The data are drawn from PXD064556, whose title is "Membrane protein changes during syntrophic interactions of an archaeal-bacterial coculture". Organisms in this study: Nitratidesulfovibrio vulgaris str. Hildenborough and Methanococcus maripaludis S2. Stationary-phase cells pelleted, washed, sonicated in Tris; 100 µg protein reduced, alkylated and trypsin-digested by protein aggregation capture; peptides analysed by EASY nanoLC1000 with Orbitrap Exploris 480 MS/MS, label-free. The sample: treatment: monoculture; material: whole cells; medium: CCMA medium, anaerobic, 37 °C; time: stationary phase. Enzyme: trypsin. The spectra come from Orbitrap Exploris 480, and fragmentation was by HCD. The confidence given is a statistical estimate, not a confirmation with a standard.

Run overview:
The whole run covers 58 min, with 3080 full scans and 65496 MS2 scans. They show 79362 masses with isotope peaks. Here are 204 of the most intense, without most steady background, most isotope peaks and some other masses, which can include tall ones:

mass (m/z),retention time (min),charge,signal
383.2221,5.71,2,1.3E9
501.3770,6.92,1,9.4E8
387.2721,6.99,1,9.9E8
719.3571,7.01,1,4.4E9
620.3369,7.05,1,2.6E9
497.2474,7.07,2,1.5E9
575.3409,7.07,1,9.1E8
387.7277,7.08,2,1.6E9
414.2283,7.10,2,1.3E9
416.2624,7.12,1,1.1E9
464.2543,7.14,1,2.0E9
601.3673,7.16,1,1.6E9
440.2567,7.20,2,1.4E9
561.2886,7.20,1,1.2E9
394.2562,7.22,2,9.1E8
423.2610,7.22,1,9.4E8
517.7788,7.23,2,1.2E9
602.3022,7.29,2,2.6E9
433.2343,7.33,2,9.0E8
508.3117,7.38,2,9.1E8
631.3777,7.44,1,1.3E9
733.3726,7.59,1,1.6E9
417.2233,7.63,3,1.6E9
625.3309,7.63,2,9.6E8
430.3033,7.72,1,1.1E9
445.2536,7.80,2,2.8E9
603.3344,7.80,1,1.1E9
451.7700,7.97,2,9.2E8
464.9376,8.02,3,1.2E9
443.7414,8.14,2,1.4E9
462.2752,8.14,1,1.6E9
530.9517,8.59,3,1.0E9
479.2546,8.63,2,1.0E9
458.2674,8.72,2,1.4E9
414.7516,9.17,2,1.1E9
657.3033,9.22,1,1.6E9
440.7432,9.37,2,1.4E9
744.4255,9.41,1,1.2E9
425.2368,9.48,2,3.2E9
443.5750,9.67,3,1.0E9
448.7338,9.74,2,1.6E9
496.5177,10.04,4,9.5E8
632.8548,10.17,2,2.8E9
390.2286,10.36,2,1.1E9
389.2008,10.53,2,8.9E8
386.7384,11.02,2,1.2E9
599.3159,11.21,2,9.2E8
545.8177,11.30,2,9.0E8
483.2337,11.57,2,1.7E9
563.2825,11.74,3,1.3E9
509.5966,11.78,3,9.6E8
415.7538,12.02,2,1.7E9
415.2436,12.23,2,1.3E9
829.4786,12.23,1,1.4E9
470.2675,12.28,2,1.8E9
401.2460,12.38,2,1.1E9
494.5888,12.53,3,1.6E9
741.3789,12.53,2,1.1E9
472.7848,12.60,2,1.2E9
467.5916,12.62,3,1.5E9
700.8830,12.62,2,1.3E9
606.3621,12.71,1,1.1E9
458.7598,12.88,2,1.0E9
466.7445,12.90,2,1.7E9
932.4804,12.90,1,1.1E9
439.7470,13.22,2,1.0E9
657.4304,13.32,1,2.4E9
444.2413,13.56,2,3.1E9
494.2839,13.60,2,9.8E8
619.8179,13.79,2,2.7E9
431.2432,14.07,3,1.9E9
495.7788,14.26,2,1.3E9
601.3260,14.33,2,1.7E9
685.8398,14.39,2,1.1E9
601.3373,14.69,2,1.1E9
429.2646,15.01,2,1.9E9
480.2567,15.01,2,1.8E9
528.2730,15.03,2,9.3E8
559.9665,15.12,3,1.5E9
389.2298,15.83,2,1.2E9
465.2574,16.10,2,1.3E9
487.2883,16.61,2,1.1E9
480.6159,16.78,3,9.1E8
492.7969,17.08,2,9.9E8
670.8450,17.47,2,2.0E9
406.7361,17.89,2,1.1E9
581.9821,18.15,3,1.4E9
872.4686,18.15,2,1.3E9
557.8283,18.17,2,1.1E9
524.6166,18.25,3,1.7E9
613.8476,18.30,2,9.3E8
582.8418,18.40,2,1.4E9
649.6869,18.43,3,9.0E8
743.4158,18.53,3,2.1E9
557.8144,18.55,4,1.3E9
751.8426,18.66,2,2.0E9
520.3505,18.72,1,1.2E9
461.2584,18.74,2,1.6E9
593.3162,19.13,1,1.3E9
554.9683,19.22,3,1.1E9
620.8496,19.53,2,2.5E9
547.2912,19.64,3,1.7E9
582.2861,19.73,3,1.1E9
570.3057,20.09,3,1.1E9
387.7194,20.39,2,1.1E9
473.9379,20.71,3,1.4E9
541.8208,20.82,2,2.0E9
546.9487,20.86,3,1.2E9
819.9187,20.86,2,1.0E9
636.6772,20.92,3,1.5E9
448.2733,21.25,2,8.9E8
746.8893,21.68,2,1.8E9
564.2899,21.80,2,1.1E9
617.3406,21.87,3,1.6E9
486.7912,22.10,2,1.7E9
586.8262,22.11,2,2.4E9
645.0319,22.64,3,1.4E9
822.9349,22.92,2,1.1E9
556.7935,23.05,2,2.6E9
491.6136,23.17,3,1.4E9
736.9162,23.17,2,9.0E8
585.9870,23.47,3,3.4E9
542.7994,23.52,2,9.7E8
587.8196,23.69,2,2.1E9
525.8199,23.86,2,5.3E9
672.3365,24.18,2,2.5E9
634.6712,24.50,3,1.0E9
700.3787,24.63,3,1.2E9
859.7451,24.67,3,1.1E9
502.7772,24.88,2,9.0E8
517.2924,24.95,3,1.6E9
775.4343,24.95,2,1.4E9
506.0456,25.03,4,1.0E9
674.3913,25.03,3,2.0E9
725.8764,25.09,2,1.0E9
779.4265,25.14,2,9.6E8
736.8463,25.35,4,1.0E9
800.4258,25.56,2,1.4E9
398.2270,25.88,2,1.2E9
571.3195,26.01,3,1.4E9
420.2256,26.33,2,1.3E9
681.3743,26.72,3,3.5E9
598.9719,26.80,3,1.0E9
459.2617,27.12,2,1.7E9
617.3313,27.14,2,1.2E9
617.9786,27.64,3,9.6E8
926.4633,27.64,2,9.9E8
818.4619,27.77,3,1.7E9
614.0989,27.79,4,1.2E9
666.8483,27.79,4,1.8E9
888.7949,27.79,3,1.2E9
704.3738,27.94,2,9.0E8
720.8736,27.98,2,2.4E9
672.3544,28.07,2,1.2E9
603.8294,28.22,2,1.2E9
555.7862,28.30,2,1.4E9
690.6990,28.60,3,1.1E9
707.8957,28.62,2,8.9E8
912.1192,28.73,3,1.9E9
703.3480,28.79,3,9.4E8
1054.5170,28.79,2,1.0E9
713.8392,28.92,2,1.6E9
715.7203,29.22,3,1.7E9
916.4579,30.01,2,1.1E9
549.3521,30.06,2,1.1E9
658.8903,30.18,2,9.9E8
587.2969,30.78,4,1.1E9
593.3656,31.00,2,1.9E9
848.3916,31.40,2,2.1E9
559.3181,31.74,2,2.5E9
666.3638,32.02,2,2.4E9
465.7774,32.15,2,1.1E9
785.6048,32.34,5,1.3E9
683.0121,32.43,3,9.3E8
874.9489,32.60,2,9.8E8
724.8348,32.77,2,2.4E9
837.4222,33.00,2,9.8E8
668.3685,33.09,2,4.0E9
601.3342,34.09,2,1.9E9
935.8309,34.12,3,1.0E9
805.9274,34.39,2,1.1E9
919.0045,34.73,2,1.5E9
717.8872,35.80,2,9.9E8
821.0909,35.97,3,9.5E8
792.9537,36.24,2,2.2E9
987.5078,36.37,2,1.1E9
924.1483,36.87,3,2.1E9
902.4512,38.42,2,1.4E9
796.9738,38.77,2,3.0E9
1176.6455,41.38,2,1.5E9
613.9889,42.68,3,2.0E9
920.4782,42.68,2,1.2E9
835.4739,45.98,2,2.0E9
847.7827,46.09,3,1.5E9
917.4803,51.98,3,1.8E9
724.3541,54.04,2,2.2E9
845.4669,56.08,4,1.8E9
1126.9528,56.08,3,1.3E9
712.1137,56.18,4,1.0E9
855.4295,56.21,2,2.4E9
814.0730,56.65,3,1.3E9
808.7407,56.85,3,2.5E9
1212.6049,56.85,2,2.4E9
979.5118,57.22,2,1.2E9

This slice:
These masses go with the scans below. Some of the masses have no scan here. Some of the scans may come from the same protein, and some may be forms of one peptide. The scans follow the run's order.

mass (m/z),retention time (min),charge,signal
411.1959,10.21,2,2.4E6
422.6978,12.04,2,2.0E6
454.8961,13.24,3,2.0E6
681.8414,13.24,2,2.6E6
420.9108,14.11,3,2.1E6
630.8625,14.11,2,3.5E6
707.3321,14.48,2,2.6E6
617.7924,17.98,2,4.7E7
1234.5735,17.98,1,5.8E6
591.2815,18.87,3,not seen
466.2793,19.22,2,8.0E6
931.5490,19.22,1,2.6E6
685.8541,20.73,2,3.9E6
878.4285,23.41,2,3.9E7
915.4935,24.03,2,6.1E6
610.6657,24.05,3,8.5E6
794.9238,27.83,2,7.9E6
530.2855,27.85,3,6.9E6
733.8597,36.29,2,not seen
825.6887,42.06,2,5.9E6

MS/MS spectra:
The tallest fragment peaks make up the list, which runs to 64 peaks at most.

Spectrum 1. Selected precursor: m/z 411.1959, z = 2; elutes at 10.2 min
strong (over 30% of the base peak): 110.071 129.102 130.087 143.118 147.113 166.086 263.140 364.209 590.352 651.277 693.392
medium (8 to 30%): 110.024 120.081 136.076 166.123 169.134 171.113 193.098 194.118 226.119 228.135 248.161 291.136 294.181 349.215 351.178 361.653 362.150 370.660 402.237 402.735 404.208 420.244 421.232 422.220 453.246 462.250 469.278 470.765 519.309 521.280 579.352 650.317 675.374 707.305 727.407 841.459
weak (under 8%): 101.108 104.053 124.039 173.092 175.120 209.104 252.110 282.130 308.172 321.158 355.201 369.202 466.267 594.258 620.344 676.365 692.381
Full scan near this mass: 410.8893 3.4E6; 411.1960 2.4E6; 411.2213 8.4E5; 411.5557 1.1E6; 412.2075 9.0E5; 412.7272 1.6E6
What each peak is: 101.108: imm. K, 104.053: imm. M, 129.102: y1-H2O, 130.087: y1-NH3, 143.118: a2, 147.113: y1, 171.113: b2, 228.135: b3, 594.258: y5, 651.277: y6
Plausible peptides:
* GLGMDNSK (confidence 0.90)
Protein: UPF0284 protein MMP0338 (MMP0338, Q6M0D3)

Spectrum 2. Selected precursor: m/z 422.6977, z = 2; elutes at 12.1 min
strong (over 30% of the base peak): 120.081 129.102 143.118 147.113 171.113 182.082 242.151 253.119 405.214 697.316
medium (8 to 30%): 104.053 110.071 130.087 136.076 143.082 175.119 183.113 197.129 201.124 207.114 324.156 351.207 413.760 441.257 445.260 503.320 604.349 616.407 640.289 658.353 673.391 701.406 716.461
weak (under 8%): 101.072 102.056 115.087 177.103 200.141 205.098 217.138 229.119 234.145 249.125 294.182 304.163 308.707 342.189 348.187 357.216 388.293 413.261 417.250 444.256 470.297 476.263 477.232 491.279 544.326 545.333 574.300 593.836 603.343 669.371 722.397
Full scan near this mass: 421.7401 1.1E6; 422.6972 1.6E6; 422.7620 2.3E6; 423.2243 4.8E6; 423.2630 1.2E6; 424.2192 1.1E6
What each peak is: 102.056: imm. E, 120.081: imm. F, 129.102: y1-H2O, 130.087: y1-NH3, 136.076: imm. Y, 147.113: y1, 177.103: a2, 205.098: b2, 234.145: y2, 348.187: y3, 477.232: y4, 640.289: y5, 697.316: y6
Plausible peptides:
* FGYENSK (confidence 0.99)
Protein: UPF0284 protein MMP0338 (MMP0338, Q6M0D3)

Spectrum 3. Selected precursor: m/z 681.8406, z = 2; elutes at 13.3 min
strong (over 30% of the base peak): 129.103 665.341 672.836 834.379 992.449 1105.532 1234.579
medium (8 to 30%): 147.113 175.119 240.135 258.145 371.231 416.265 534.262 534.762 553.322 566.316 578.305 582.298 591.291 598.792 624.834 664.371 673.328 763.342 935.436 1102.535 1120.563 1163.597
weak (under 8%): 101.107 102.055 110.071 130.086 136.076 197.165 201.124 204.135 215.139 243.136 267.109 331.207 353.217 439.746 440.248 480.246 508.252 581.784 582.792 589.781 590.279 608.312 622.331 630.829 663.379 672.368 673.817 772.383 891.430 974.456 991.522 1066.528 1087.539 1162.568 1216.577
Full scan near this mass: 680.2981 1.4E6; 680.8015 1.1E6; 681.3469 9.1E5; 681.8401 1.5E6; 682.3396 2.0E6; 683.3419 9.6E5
What each peak is: 101.107: a1, 102.055: imm. E, 175.119: y1, 215.139: internal EL-CO, 240.135: b2-H2O, 243.136: internal EL, 258.145: b2, 331.207: y3, 353.217: b3-H2O, 371.231: b3, 591.291: y5, 672.836: precursor-H2O++, 673.328: precursor-NH3++, 763.342: y7, 772.383: b8, 834.379: y8, 935.436: y9, 992.449: y10, 1087.539: y11-H2O, 1105.532: y11, 1216.577: y12-H2O, 1234.579: y12
Plausible peptides:
* KELGTAGDMEGVR (confidence 0.99)
Protein: Translation initiation factor 2 subunit beta (eif2b, Q6M0H3)

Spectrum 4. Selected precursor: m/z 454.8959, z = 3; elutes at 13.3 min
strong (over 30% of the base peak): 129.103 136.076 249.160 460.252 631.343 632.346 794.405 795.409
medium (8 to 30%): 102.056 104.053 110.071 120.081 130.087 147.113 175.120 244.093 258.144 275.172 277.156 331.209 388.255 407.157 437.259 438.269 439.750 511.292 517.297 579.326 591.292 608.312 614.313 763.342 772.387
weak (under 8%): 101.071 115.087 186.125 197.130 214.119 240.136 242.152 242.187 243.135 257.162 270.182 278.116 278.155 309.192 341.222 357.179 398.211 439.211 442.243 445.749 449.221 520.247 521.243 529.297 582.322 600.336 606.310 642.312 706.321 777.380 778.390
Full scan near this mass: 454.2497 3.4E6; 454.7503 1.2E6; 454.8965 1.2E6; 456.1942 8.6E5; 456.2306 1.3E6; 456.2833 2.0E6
Same neutral mass as scan 3, in a different charge state and at about the same time. Shared peaks include that scan's b2, b8, y1, y3, y5 and y7.
What each peak is: 102.056: imm. E, 104.053: imm. M, 175.120: y1, 240.136: b2-H2O, 244.093: internal AGD, 257.162: y2-NH3, 258.144: b2, 331.209: y3, 442.243: y4-H2O, 449.221: precursor-NH3+++, 460.252: y4, 511.292: b5-H2O, 529.297: b5, 582.322: b6-H2O, 591.292: y5, 600.336: b6, 706.321: y6, 763.342: y7, 772.387: b8
Plausible peptides:
* KELGTAGDMEGVR (confidence 0.99)
Protein: Translation initiation factor 2 subunit beta (eif2b, Q6M0H3)

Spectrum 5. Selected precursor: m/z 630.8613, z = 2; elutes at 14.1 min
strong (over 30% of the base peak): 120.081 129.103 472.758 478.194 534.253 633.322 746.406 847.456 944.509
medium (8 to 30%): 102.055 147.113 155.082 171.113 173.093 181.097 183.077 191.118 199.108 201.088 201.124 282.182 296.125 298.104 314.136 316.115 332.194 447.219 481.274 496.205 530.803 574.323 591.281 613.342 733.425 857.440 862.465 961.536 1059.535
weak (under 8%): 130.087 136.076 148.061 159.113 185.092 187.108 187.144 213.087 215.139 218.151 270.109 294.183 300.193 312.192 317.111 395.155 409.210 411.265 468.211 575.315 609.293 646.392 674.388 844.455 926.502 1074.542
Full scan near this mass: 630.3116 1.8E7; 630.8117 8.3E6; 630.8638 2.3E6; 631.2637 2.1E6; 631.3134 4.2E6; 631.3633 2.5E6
What each peak is: 102.055: imm. E, 129.103: y1-H2O, 130.087: y1-NH3, 147.113: y1, 201.124: b2, 282.182: b3-H2O, 300.193: b3, 472.758: y9-NH3++, 481.274: y9++, 530.803: y10++, 574.323: y11++, 646.392: y6, 733.425: y7, 844.455: y8-H2O, 862.465: y8, 944.509: y9-NH3, 961.536: y9
Plausible peptides:
* LSVVESGLKNSK (confidence 0.99)
Protein: UPF0284 protein MMP0338 (MMP0338, Q6M0D3)
Likely interfering peptide: EADPTLVSDNAK, 2+, precursor 630.31. Ions: 201.088: b2, 218.151: y2, 316.115: b3, 332.194: y3, 447.219: y4, 534.253: y5, 633.322: y6, 746.406: y7, 847.456: y8, 1059.535: y10

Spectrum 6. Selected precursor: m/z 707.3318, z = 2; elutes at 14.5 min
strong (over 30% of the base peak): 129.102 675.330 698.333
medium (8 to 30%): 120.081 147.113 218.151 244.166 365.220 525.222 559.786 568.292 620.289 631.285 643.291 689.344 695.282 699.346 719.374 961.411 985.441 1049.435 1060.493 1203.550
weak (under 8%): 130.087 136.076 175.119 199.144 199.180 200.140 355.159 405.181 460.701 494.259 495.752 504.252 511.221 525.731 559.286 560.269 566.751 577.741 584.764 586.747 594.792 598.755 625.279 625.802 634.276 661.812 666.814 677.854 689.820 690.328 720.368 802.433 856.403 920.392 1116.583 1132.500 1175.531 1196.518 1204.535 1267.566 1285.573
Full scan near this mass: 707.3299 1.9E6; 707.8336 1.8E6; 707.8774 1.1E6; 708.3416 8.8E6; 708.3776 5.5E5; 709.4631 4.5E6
What each peak is: 120.081: imm. F, 129.102: y1-H2O, 130.087: y1-NH3, 147.113: y1, 200.140: y2-H2O, 218.151: y2, 355.159: internal PQE, 365.220: y3, 460.701: b7++, 494.259: y4, 495.752: y8++, 525.222: b8++, 560.269: y9++, 598.755: b9++, 625.279: b10-H2O++, 631.285: b5-CH4SO, 634.276: b10++, 675.330: precursor-CH4SO++, 695.282: b5, 698.333: precursor-H2O++, 719.374: y6, 920.392: b7, 985.441: b8-CH4SO, 1049.435: b8, 1196.518: b9, 1203.550: b10-CH4SO
Plausible peptides:
* FM[Oxidation]ERDPQEFAK (confidence 0.99)
Protein: Translation initiation factor 2 subunit beta (eif2b, Q6M0H3)

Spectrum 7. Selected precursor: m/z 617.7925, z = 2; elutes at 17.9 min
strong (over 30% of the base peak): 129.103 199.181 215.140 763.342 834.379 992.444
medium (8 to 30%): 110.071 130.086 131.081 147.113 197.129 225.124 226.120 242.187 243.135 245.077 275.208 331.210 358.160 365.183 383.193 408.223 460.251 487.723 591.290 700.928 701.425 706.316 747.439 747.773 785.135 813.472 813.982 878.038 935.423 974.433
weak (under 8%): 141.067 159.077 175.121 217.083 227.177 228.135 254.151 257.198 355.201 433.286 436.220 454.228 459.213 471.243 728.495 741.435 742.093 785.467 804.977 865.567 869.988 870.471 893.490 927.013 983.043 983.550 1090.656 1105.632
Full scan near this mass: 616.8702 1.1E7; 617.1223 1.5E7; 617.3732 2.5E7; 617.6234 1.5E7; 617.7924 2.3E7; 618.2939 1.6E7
Relative to scan 4, the neutral mass is about 128.10 Da lighter. The peaks in common include that scan's y1, y3, y4, y5, y6 and y7.
What each peak is: 131.081: internal GT-CO, 141.067: internal GT-H2O, 159.077: internal GT, 175.121: y1, 215.140: a2, 225.124: b2-H2O, 243.135: b2, 331.210: y3, 383.193: b4-H2O, 454.228: b5-H2O, 459.213: y9-H2O++, 460.251: y4, 487.723: y10-H2O++, 591.290: y5, 706.316: y6, 763.342: y7, 834.379: y8, 935.423: y9, 974.433: y10-H2O, 992.444: y10
Plausible peptides:
* ELGTAGDMEGVR (confidence 0.99)
Protein: Translation initiation factor 2 subunit beta (eif2b, Q6M0H3)

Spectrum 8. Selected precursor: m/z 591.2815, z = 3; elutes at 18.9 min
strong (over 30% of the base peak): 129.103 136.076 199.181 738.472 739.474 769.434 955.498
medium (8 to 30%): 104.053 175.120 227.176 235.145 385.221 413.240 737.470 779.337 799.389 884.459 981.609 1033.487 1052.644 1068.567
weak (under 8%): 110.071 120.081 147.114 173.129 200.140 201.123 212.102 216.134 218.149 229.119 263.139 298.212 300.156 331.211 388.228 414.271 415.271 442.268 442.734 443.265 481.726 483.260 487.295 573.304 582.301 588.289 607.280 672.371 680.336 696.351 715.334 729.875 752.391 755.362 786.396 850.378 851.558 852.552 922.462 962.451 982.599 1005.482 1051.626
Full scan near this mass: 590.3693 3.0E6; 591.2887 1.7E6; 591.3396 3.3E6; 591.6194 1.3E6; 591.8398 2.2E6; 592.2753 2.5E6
What each peak is: 104.053: imm. M, 136.076: imm. Y, 175.120: y1, 235.145: a2, 263.139: b2, 331.211: y3, 607.280: y5, 755.362: y14++, 779.337: y7, 850.378: y8, 922.462: b8, 1033.487: b10-NH3
Plausible peptides:
* YVMKELGTAGDM[Oxidation]EGVR (confidence 0.90)
Protein: Translation initiation factor 2 subunit beta (eif2b, Q6M0H3)
Likely interfering peptide: IIADPNAVVNR, 2+, precursor 591.34. Ions: 227.176: b2, 298.212: b3, 413.240: b4, 769.434: y7, 884.459: y8, 955.498: y9

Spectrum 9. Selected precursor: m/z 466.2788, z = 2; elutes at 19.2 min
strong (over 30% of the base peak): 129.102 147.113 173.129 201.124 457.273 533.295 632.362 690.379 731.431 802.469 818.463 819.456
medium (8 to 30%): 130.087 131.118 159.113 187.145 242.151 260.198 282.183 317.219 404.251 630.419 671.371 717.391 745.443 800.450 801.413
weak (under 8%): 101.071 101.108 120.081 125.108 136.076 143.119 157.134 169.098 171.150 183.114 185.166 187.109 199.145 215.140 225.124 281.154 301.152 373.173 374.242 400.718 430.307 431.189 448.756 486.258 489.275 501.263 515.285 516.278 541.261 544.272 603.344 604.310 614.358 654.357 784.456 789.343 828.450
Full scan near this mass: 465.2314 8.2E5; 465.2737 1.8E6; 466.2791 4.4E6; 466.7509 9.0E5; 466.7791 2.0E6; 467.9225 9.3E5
Compared with scan 5, the neutral mass is about 329.17 Da lighter. Recurring here: that scan's b2 and y1. Moved by the same mass: scan 5's y6 to 317.219 (y3 here), y7 to 404.251 (y4 here), y8 to 533.295 (y5 here), y9 to 632.362 (y6 here).
What each peak is: 101.108: imm. K, 129.102: y1-H2O, 130.087: y1-NH3, 147.113: y1, 159.113: internal SV-CO, 169.098: internal SV-H2O, 171.150: internal VV-CO, 173.129: a2, 183.114: b2-H2O, 187.109: internal SV, 199.145: internal VV, 201.124: b2, 260.198: y2, 282.183: b3-H2O, 317.219: y3, 373.173: internal VESG, 404.251: y4, 457.273: precursor-H2O++, 515.285: y5-H2O, 533.295: y5, 614.358: y6-H2O, 632.362: y6, 731.431: y7, 800.450: y8-H2O, 818.463: y8
Plausible peptides:
* LSVVESGLK (confidence 0.99)
Protein: UPF0284 protein MMP0338 (MMP0338, Q6M0D3)

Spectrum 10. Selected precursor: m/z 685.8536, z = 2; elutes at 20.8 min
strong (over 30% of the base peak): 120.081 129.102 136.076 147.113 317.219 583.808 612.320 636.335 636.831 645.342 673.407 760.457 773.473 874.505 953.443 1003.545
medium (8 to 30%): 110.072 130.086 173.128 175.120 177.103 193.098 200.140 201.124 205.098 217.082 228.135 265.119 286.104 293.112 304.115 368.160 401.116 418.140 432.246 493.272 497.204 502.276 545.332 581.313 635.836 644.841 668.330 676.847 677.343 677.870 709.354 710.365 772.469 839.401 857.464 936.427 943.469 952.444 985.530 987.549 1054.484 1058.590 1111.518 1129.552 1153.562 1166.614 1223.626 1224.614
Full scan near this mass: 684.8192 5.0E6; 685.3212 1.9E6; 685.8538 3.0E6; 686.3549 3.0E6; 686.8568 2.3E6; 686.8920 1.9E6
Against scan 2, this peptide measures about 526.31 Da heavier. The peaks in common include that scan's b2 and y1. Shifted by that mass: scan 2's y2 to 760.457 (y7 here), y3 to 874.505 (y8 here), y4 to 1003.545 (y9 here), y5 to 1166.614 (y10 here), y6 to 1223.626 (y11 here).
What each peak is: 120.081: imm. F, 129.102: y1-H2O, 130.086: y1-NH3, 136.076: imm. Y, 147.113: y1, 177.103: a2, 205.098: b2, 265.119: internal YE-CO, 293.112: internal YE, 317.219: y3, 368.160: b3, 432.246: y4, 493.272: y9-H2O++, 497.204: b4, 502.276: y9++, 545.332: y5, 583.808: y10++, 612.320: y11++, 676.847: precursor-H2O++, 677.343: precursor-NH3++, 760.457: y7, 857.464: y8-NH3, 874.505: y8, 985.530: y9-H2O, 1003.545: y9, 1054.484: b9, 1111.518: b10, 1166.614: y10, 1223.626: y11
Plausible peptides:
* FGYENSKIDGLK (confidence 0.99)
Protein: UPF0284 protein MMP0338 (MMP0338, Q6M0D3)

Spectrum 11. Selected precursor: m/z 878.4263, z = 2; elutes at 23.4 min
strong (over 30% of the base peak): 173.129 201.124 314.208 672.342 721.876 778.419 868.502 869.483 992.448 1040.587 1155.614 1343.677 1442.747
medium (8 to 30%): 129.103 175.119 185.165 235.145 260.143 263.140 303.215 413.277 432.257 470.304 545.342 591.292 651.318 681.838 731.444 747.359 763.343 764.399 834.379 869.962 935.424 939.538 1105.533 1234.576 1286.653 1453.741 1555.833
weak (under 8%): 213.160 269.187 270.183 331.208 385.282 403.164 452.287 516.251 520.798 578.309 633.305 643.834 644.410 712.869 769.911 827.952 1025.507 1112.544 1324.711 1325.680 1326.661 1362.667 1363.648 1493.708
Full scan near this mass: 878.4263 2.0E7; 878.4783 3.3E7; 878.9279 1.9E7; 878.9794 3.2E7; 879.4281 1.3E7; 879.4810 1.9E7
Against scan 8, the neutral mass is about 15.98 Da lighter. The peaks in common include that scan's b2, y1 and y3. Moved by the same mass, divided by the ion's charge: that scan's y5 to 591.292, y7 to 763.343, y8 to 834.379, y14++ to 747.359.
What each peak is: 175.119: y1, 235.145: a2, 263.140: b2, 331.208: y3, 591.292: y5, 633.305: b5-H2O, 651.318: b5, 681.838: y13++, 747.359: y14++, 763.343: y7, 764.399: b6, 834.379: y8, 935.424: y9, 992.448: y10, 1105.533: y11, 1234.576: y12, 1362.667: y13, 1493.708: y14
Plausible peptides:
* YVMKELGTAGDMEGVR (confidence 0.99)
Protein: Translation initiation factor 2 subunit beta (eif2b, Q6M0H3)
Likely interfering peptide: TVIVGMDTAHSVLEKR, 2+, precursor 878.48. Ions: 201.124: b2, 303.215: y2, 314.208: b3, 413.277: b4, 432.257: y3, 545.342: y4, 644.410: y5, 731.444: y6, 868.502: y7, 939.538: y8, 1025.507: b10, 1040.587: y9, 1112.544: b11, 1155.614: y10, 1286.653: y11, 1343.677: y12, 1442.747: y13, 1453.741: b14, 1555.833: y14

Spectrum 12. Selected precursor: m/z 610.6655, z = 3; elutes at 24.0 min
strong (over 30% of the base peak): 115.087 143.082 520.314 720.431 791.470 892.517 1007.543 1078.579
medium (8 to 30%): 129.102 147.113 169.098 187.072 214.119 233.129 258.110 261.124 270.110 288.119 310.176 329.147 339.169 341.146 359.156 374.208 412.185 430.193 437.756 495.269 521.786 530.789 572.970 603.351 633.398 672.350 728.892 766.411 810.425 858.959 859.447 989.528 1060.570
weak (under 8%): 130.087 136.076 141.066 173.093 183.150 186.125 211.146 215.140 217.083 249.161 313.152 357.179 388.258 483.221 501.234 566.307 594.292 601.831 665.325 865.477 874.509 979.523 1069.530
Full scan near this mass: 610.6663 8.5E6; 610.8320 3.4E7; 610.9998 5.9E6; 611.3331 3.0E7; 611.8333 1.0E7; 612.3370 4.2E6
What each peak is: 129.102: y1-H2O, 130.087: y1-NH3, 136.076: imm. Y, 147.113: y1, 183.150: a2, 211.146: b2, 374.208: b3, 388.258: y3, 521.786: y9++, 572.970: y15+++, 672.350: y12++, 728.892: y13++, 810.425: y14++, 858.959: y15++
Plausible peptides:
* IPYISVDQRPTGDIQK (confidence 0.90)
Protein: UPF0284 protein MMP0338 (MMP0338, Q6M0D3)
Likely interfering peptide: AAADTASLPLYK, 2+, precursor 610.83. Ions: 143.082: b2, 214.119: b3, 310.176: y2, 329.147: b4, 430.193: b5, 501.234: b6, 520.314: y4, 633.398: y5, 720.431: y6, 791.470: y7, 892.517: y8, 1007.543: y9, 1078.579: y10

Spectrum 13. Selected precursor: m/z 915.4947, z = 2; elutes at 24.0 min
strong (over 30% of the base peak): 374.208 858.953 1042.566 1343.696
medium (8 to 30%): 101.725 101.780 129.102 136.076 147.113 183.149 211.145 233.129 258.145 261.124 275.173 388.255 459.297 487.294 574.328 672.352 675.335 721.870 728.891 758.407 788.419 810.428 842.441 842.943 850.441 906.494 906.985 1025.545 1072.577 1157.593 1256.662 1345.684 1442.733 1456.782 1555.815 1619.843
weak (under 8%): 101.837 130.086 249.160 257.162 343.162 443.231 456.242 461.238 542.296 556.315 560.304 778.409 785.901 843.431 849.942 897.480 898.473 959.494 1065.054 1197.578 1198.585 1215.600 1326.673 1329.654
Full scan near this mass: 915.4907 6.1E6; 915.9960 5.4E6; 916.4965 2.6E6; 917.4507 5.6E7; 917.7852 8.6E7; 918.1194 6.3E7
The same neutral mass as scan 12, in a different charge state and at about the same time. Shared peaks include that scan's b2, b3, y1, y3, y12++, y13++, y14++ and y15++.
What each peak is: 129.102: y1-H2O, 130.086: y1-NH3, 136.076: imm. Y, 147.113: y1, 183.149: a2, 211.145: b2, 233.129: internal PY-CO, 257.162: y2-H2O, 258.145: y2-NH3, 261.124: internal PY, 275.173: y2, 343.162: internal VDQ, 374.208: b3, 388.255: y3, 459.297: a4, 461.238: internal PYIS, 487.294: b4, 542.296: y5-H2O, 556.315: b5-H2O, 560.304: y5, 574.328: b5, 672.352: y12++, 675.335: internal PYISVD, 721.870: b13++, 728.891: y13++, 758.407: y7, 778.409: b14++, 788.419: b7, 810.428: y14++, 842.441: b15++, 842.943: b15++ M+1, 849.942: y15-H2O++, 850.441: y15-NH3++, 858.953: y15++, 897.480: y8-NH3, 898.473: b8-H2O, 906.494: precursor-H2O++, 906.985: precursor-NH3++, 1025.545: y9-NH3, 1042.566: y9, 1072.577: b9, 1157.593: y10, 1256.662: y11, 1326.673: y12-NH3, 1343.696: y12, 1442.733: b13, 1456.782: y13, 1555.815: b14, 1619.843: y14
Plausible peptides:
* IPYISVDQRPTGDIQK (confidence 0.99)
Protein: UPF0284 protein MMP0338 (MMP0338, Q6M0D3)

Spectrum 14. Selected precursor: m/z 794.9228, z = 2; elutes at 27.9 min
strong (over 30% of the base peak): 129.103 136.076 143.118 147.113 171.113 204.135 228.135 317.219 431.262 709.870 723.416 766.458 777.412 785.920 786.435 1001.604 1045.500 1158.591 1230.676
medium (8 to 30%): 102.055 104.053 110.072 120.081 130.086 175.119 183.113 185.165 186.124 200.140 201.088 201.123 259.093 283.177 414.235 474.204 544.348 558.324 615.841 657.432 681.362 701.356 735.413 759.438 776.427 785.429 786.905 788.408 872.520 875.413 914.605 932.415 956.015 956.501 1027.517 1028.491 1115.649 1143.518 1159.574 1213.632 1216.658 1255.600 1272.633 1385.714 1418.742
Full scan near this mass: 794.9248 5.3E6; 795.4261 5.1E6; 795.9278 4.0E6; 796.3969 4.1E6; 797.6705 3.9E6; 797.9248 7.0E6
Relative to scan 1, this peptide measures about 767.45 Da heavier. Recurring here: that scan's b2, b3 and y1. Shifted by that mass: that scan's y6 to 1418.742 (y13 here).
What each peak is: 102.055: imm. E, 104.053: imm. M, 129.103: y1-H2O, 130.086: y1-NH3, 143.118: a2, 147.113: y1, 171.113: b2, 186.124: y2-H2O, 200.140: a3, 204.135: y2, 228.135: b3, 317.219: y3, 414.235: y4-NH3, 431.262: y4, 474.204: b5, 544.348: y5, 558.324: y10++, 615.841: y11++, 657.432: y6, 681.362: y12++, 701.356: y13-NH3++, 709.870: y13++, 785.920: precursor-H2O++, 932.415: b9, 1001.604: y9, 1045.500: b10, 1115.649: y10, 1158.591: b11, 1213.632: y11-NH3, 1230.676: y11, 1255.600: b12-NH3, 1272.633: b12, 1385.714: b13, 1418.742: y13
Plausible peptides:
* GLGMDNSKELLNLGK (confidence 0.99)
Protein: UPF0284 protein MMP0338 (MMP0338, Q6M0D3)

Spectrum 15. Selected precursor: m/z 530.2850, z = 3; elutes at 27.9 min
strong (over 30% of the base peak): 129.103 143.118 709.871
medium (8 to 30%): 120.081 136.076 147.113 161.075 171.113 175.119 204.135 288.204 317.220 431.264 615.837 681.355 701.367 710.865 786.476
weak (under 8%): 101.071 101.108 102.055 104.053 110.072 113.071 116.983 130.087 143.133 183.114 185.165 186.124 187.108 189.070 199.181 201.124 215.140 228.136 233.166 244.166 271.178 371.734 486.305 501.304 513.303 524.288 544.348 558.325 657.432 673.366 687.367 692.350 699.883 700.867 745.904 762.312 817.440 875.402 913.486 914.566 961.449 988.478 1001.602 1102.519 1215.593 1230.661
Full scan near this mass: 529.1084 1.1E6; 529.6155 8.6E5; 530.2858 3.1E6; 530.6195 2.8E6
Same neutral mass as scan 14, at another charge and at about the same time. Recurring here: that scan's y5, y6, y9, y10++, y11, y11++, y12++ and y13++.
What each peak is: 101.108: imm. K, 102.055: imm. E, 104.053: imm. M, 129.103: y1-H2O, 130.087: y1-NH3, 143.118: a2, 147.113: y1, 161.075: internal GM-CO, 171.113: b2, 186.124: y2-H2O, 187.108: y2-NH3, 189.070: internal GM, 204.135: y2, 228.136: b3, 317.220: y3, 431.264: y4, 501.304: y9++, 524.288: precursor-H2O+++, 544.348: y5, 558.325: y10++, 615.837: y11++, 657.432: y6, 681.355: y12++, 700.867: y13-H2O++, 701.367: y13-H2O++ M+1, 709.871: y13++, 786.476: y7, 914.566: y8, 1001.602: y9, 1230.661: y11
Plausible peptides:
* GLGMDNSKELLNLGK (confidence 0.99)
Protein: UPF0284 protein MMP0338 (MMP0338, Q6M0D3)

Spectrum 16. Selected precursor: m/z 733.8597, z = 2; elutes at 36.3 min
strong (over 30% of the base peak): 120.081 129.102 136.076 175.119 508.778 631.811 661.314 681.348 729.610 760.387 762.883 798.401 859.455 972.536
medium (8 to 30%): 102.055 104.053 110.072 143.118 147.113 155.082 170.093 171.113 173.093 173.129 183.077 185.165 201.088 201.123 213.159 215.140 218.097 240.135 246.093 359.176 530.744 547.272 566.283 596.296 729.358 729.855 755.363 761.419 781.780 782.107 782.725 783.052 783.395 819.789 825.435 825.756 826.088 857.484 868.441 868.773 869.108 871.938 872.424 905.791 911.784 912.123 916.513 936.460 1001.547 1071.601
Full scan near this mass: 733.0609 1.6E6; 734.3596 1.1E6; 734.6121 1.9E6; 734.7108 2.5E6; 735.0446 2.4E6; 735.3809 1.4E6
What each peak is: no assignments
Plausible peptides: unknown
Several fragments fit a peptide of similar m/z: NMITGASQADAAVLVVNVDDAK, 3+, precursor 734.71. Ions: 147.113: y1, 246.093: b2, 359.176: b3, 547.272: y5, 661.314: y6, 760.387: y7, 859.455: y8, 972.536: y9, 1071.601: y10

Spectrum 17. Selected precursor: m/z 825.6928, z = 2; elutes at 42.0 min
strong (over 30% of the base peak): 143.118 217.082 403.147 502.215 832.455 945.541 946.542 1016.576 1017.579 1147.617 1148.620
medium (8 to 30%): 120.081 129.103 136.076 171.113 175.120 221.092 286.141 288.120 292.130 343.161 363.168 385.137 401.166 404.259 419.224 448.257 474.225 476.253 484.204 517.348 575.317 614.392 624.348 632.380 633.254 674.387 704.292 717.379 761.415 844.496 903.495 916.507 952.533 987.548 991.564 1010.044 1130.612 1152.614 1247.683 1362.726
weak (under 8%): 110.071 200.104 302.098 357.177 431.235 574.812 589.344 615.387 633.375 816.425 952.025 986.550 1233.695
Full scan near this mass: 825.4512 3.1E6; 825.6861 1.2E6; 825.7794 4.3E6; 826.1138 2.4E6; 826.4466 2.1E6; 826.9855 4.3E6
What each peak is: no assignments
Plausible peptides: no reliable match
Several fragments fit a peptide of similar m/z: AVDGIDVSINEKEIFGLVGVSGAGK, 3+, precursor 825.44. Ions: 171.113: b2, 286.141: b3, 343.161: b4, 419.224: y5, 575.317: y7, 674.387: y8

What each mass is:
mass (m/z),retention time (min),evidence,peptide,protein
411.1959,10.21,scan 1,GLGMDNSK,UPF0284 protein MMP0338 (Q6M0D3)
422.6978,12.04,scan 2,FGYENSK,UPF0284 protein MMP0338 (Q6M0D3)
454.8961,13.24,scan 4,KELGTAGDMEGVR,eif2b
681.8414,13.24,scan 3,KELGTAGDMEGVR,eif2b
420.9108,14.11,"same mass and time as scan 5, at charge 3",LSVVESGLKNSK,UPF0284 protein MMP0338 (Q6M0D3)
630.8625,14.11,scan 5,LSVVESGLKNSK,UPF0284 protein MMP0338 (Q6M0D3)
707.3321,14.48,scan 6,FM[Oxidation]ERDPQEFAK,eif2b
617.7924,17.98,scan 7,ELGTAGDMEGVR,eif2b
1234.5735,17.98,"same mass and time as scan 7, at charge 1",ELGTAGDMEGVR,eif2b
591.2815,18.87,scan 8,YVMKELGTAGDM[Oxidation]EGVR,eif2b
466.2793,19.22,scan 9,LSVVESGLK,UPF0284 protein MMP0338 (Q6M0D3)
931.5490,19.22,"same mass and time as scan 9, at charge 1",LSVVESGLK,UPF0284 protein MMP0338 (Q6M0D3)
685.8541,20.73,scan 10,FGYENSKIDGLK,UPF0284 protein MMP0338 (Q6M0D3)
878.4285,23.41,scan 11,YVMKELGTAGDMEGVR,eif2b
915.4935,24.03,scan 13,IPYISVDQRPTGDIQK,UPF0284 protein MMP0338 (Q6M0D3)
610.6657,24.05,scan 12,IPYISVDQRPTGDIQK,UPF0284 protein MMP0338 (Q6M0D3)
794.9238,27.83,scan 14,GLGMDNSKELLNLGK,UPF0284 protein MMP0338 (Q6M0D3)
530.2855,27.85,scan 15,GLGMDNSKELLNLGK,UPF0284 protein MMP0338 (Q6M0D3)
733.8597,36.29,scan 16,no label,-
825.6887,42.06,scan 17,no label,-

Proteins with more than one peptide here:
- Scans 1, 2, 5, 9, 10, 12, 13, 14 and 15: 7 peptides of UPF0284 protein MMP0338 (MMP0338, Q6M0D3). These scans cover residues 105-135, 187-198 and 292-303 of its 350 residues.
- Scans 3, 4, 6, 7, 8 and 11: 4 peptides of Translation initiation factor 2 subunit beta (eif2b, Q6M0H3). These scans cover residues 53-79 of its 138 residues.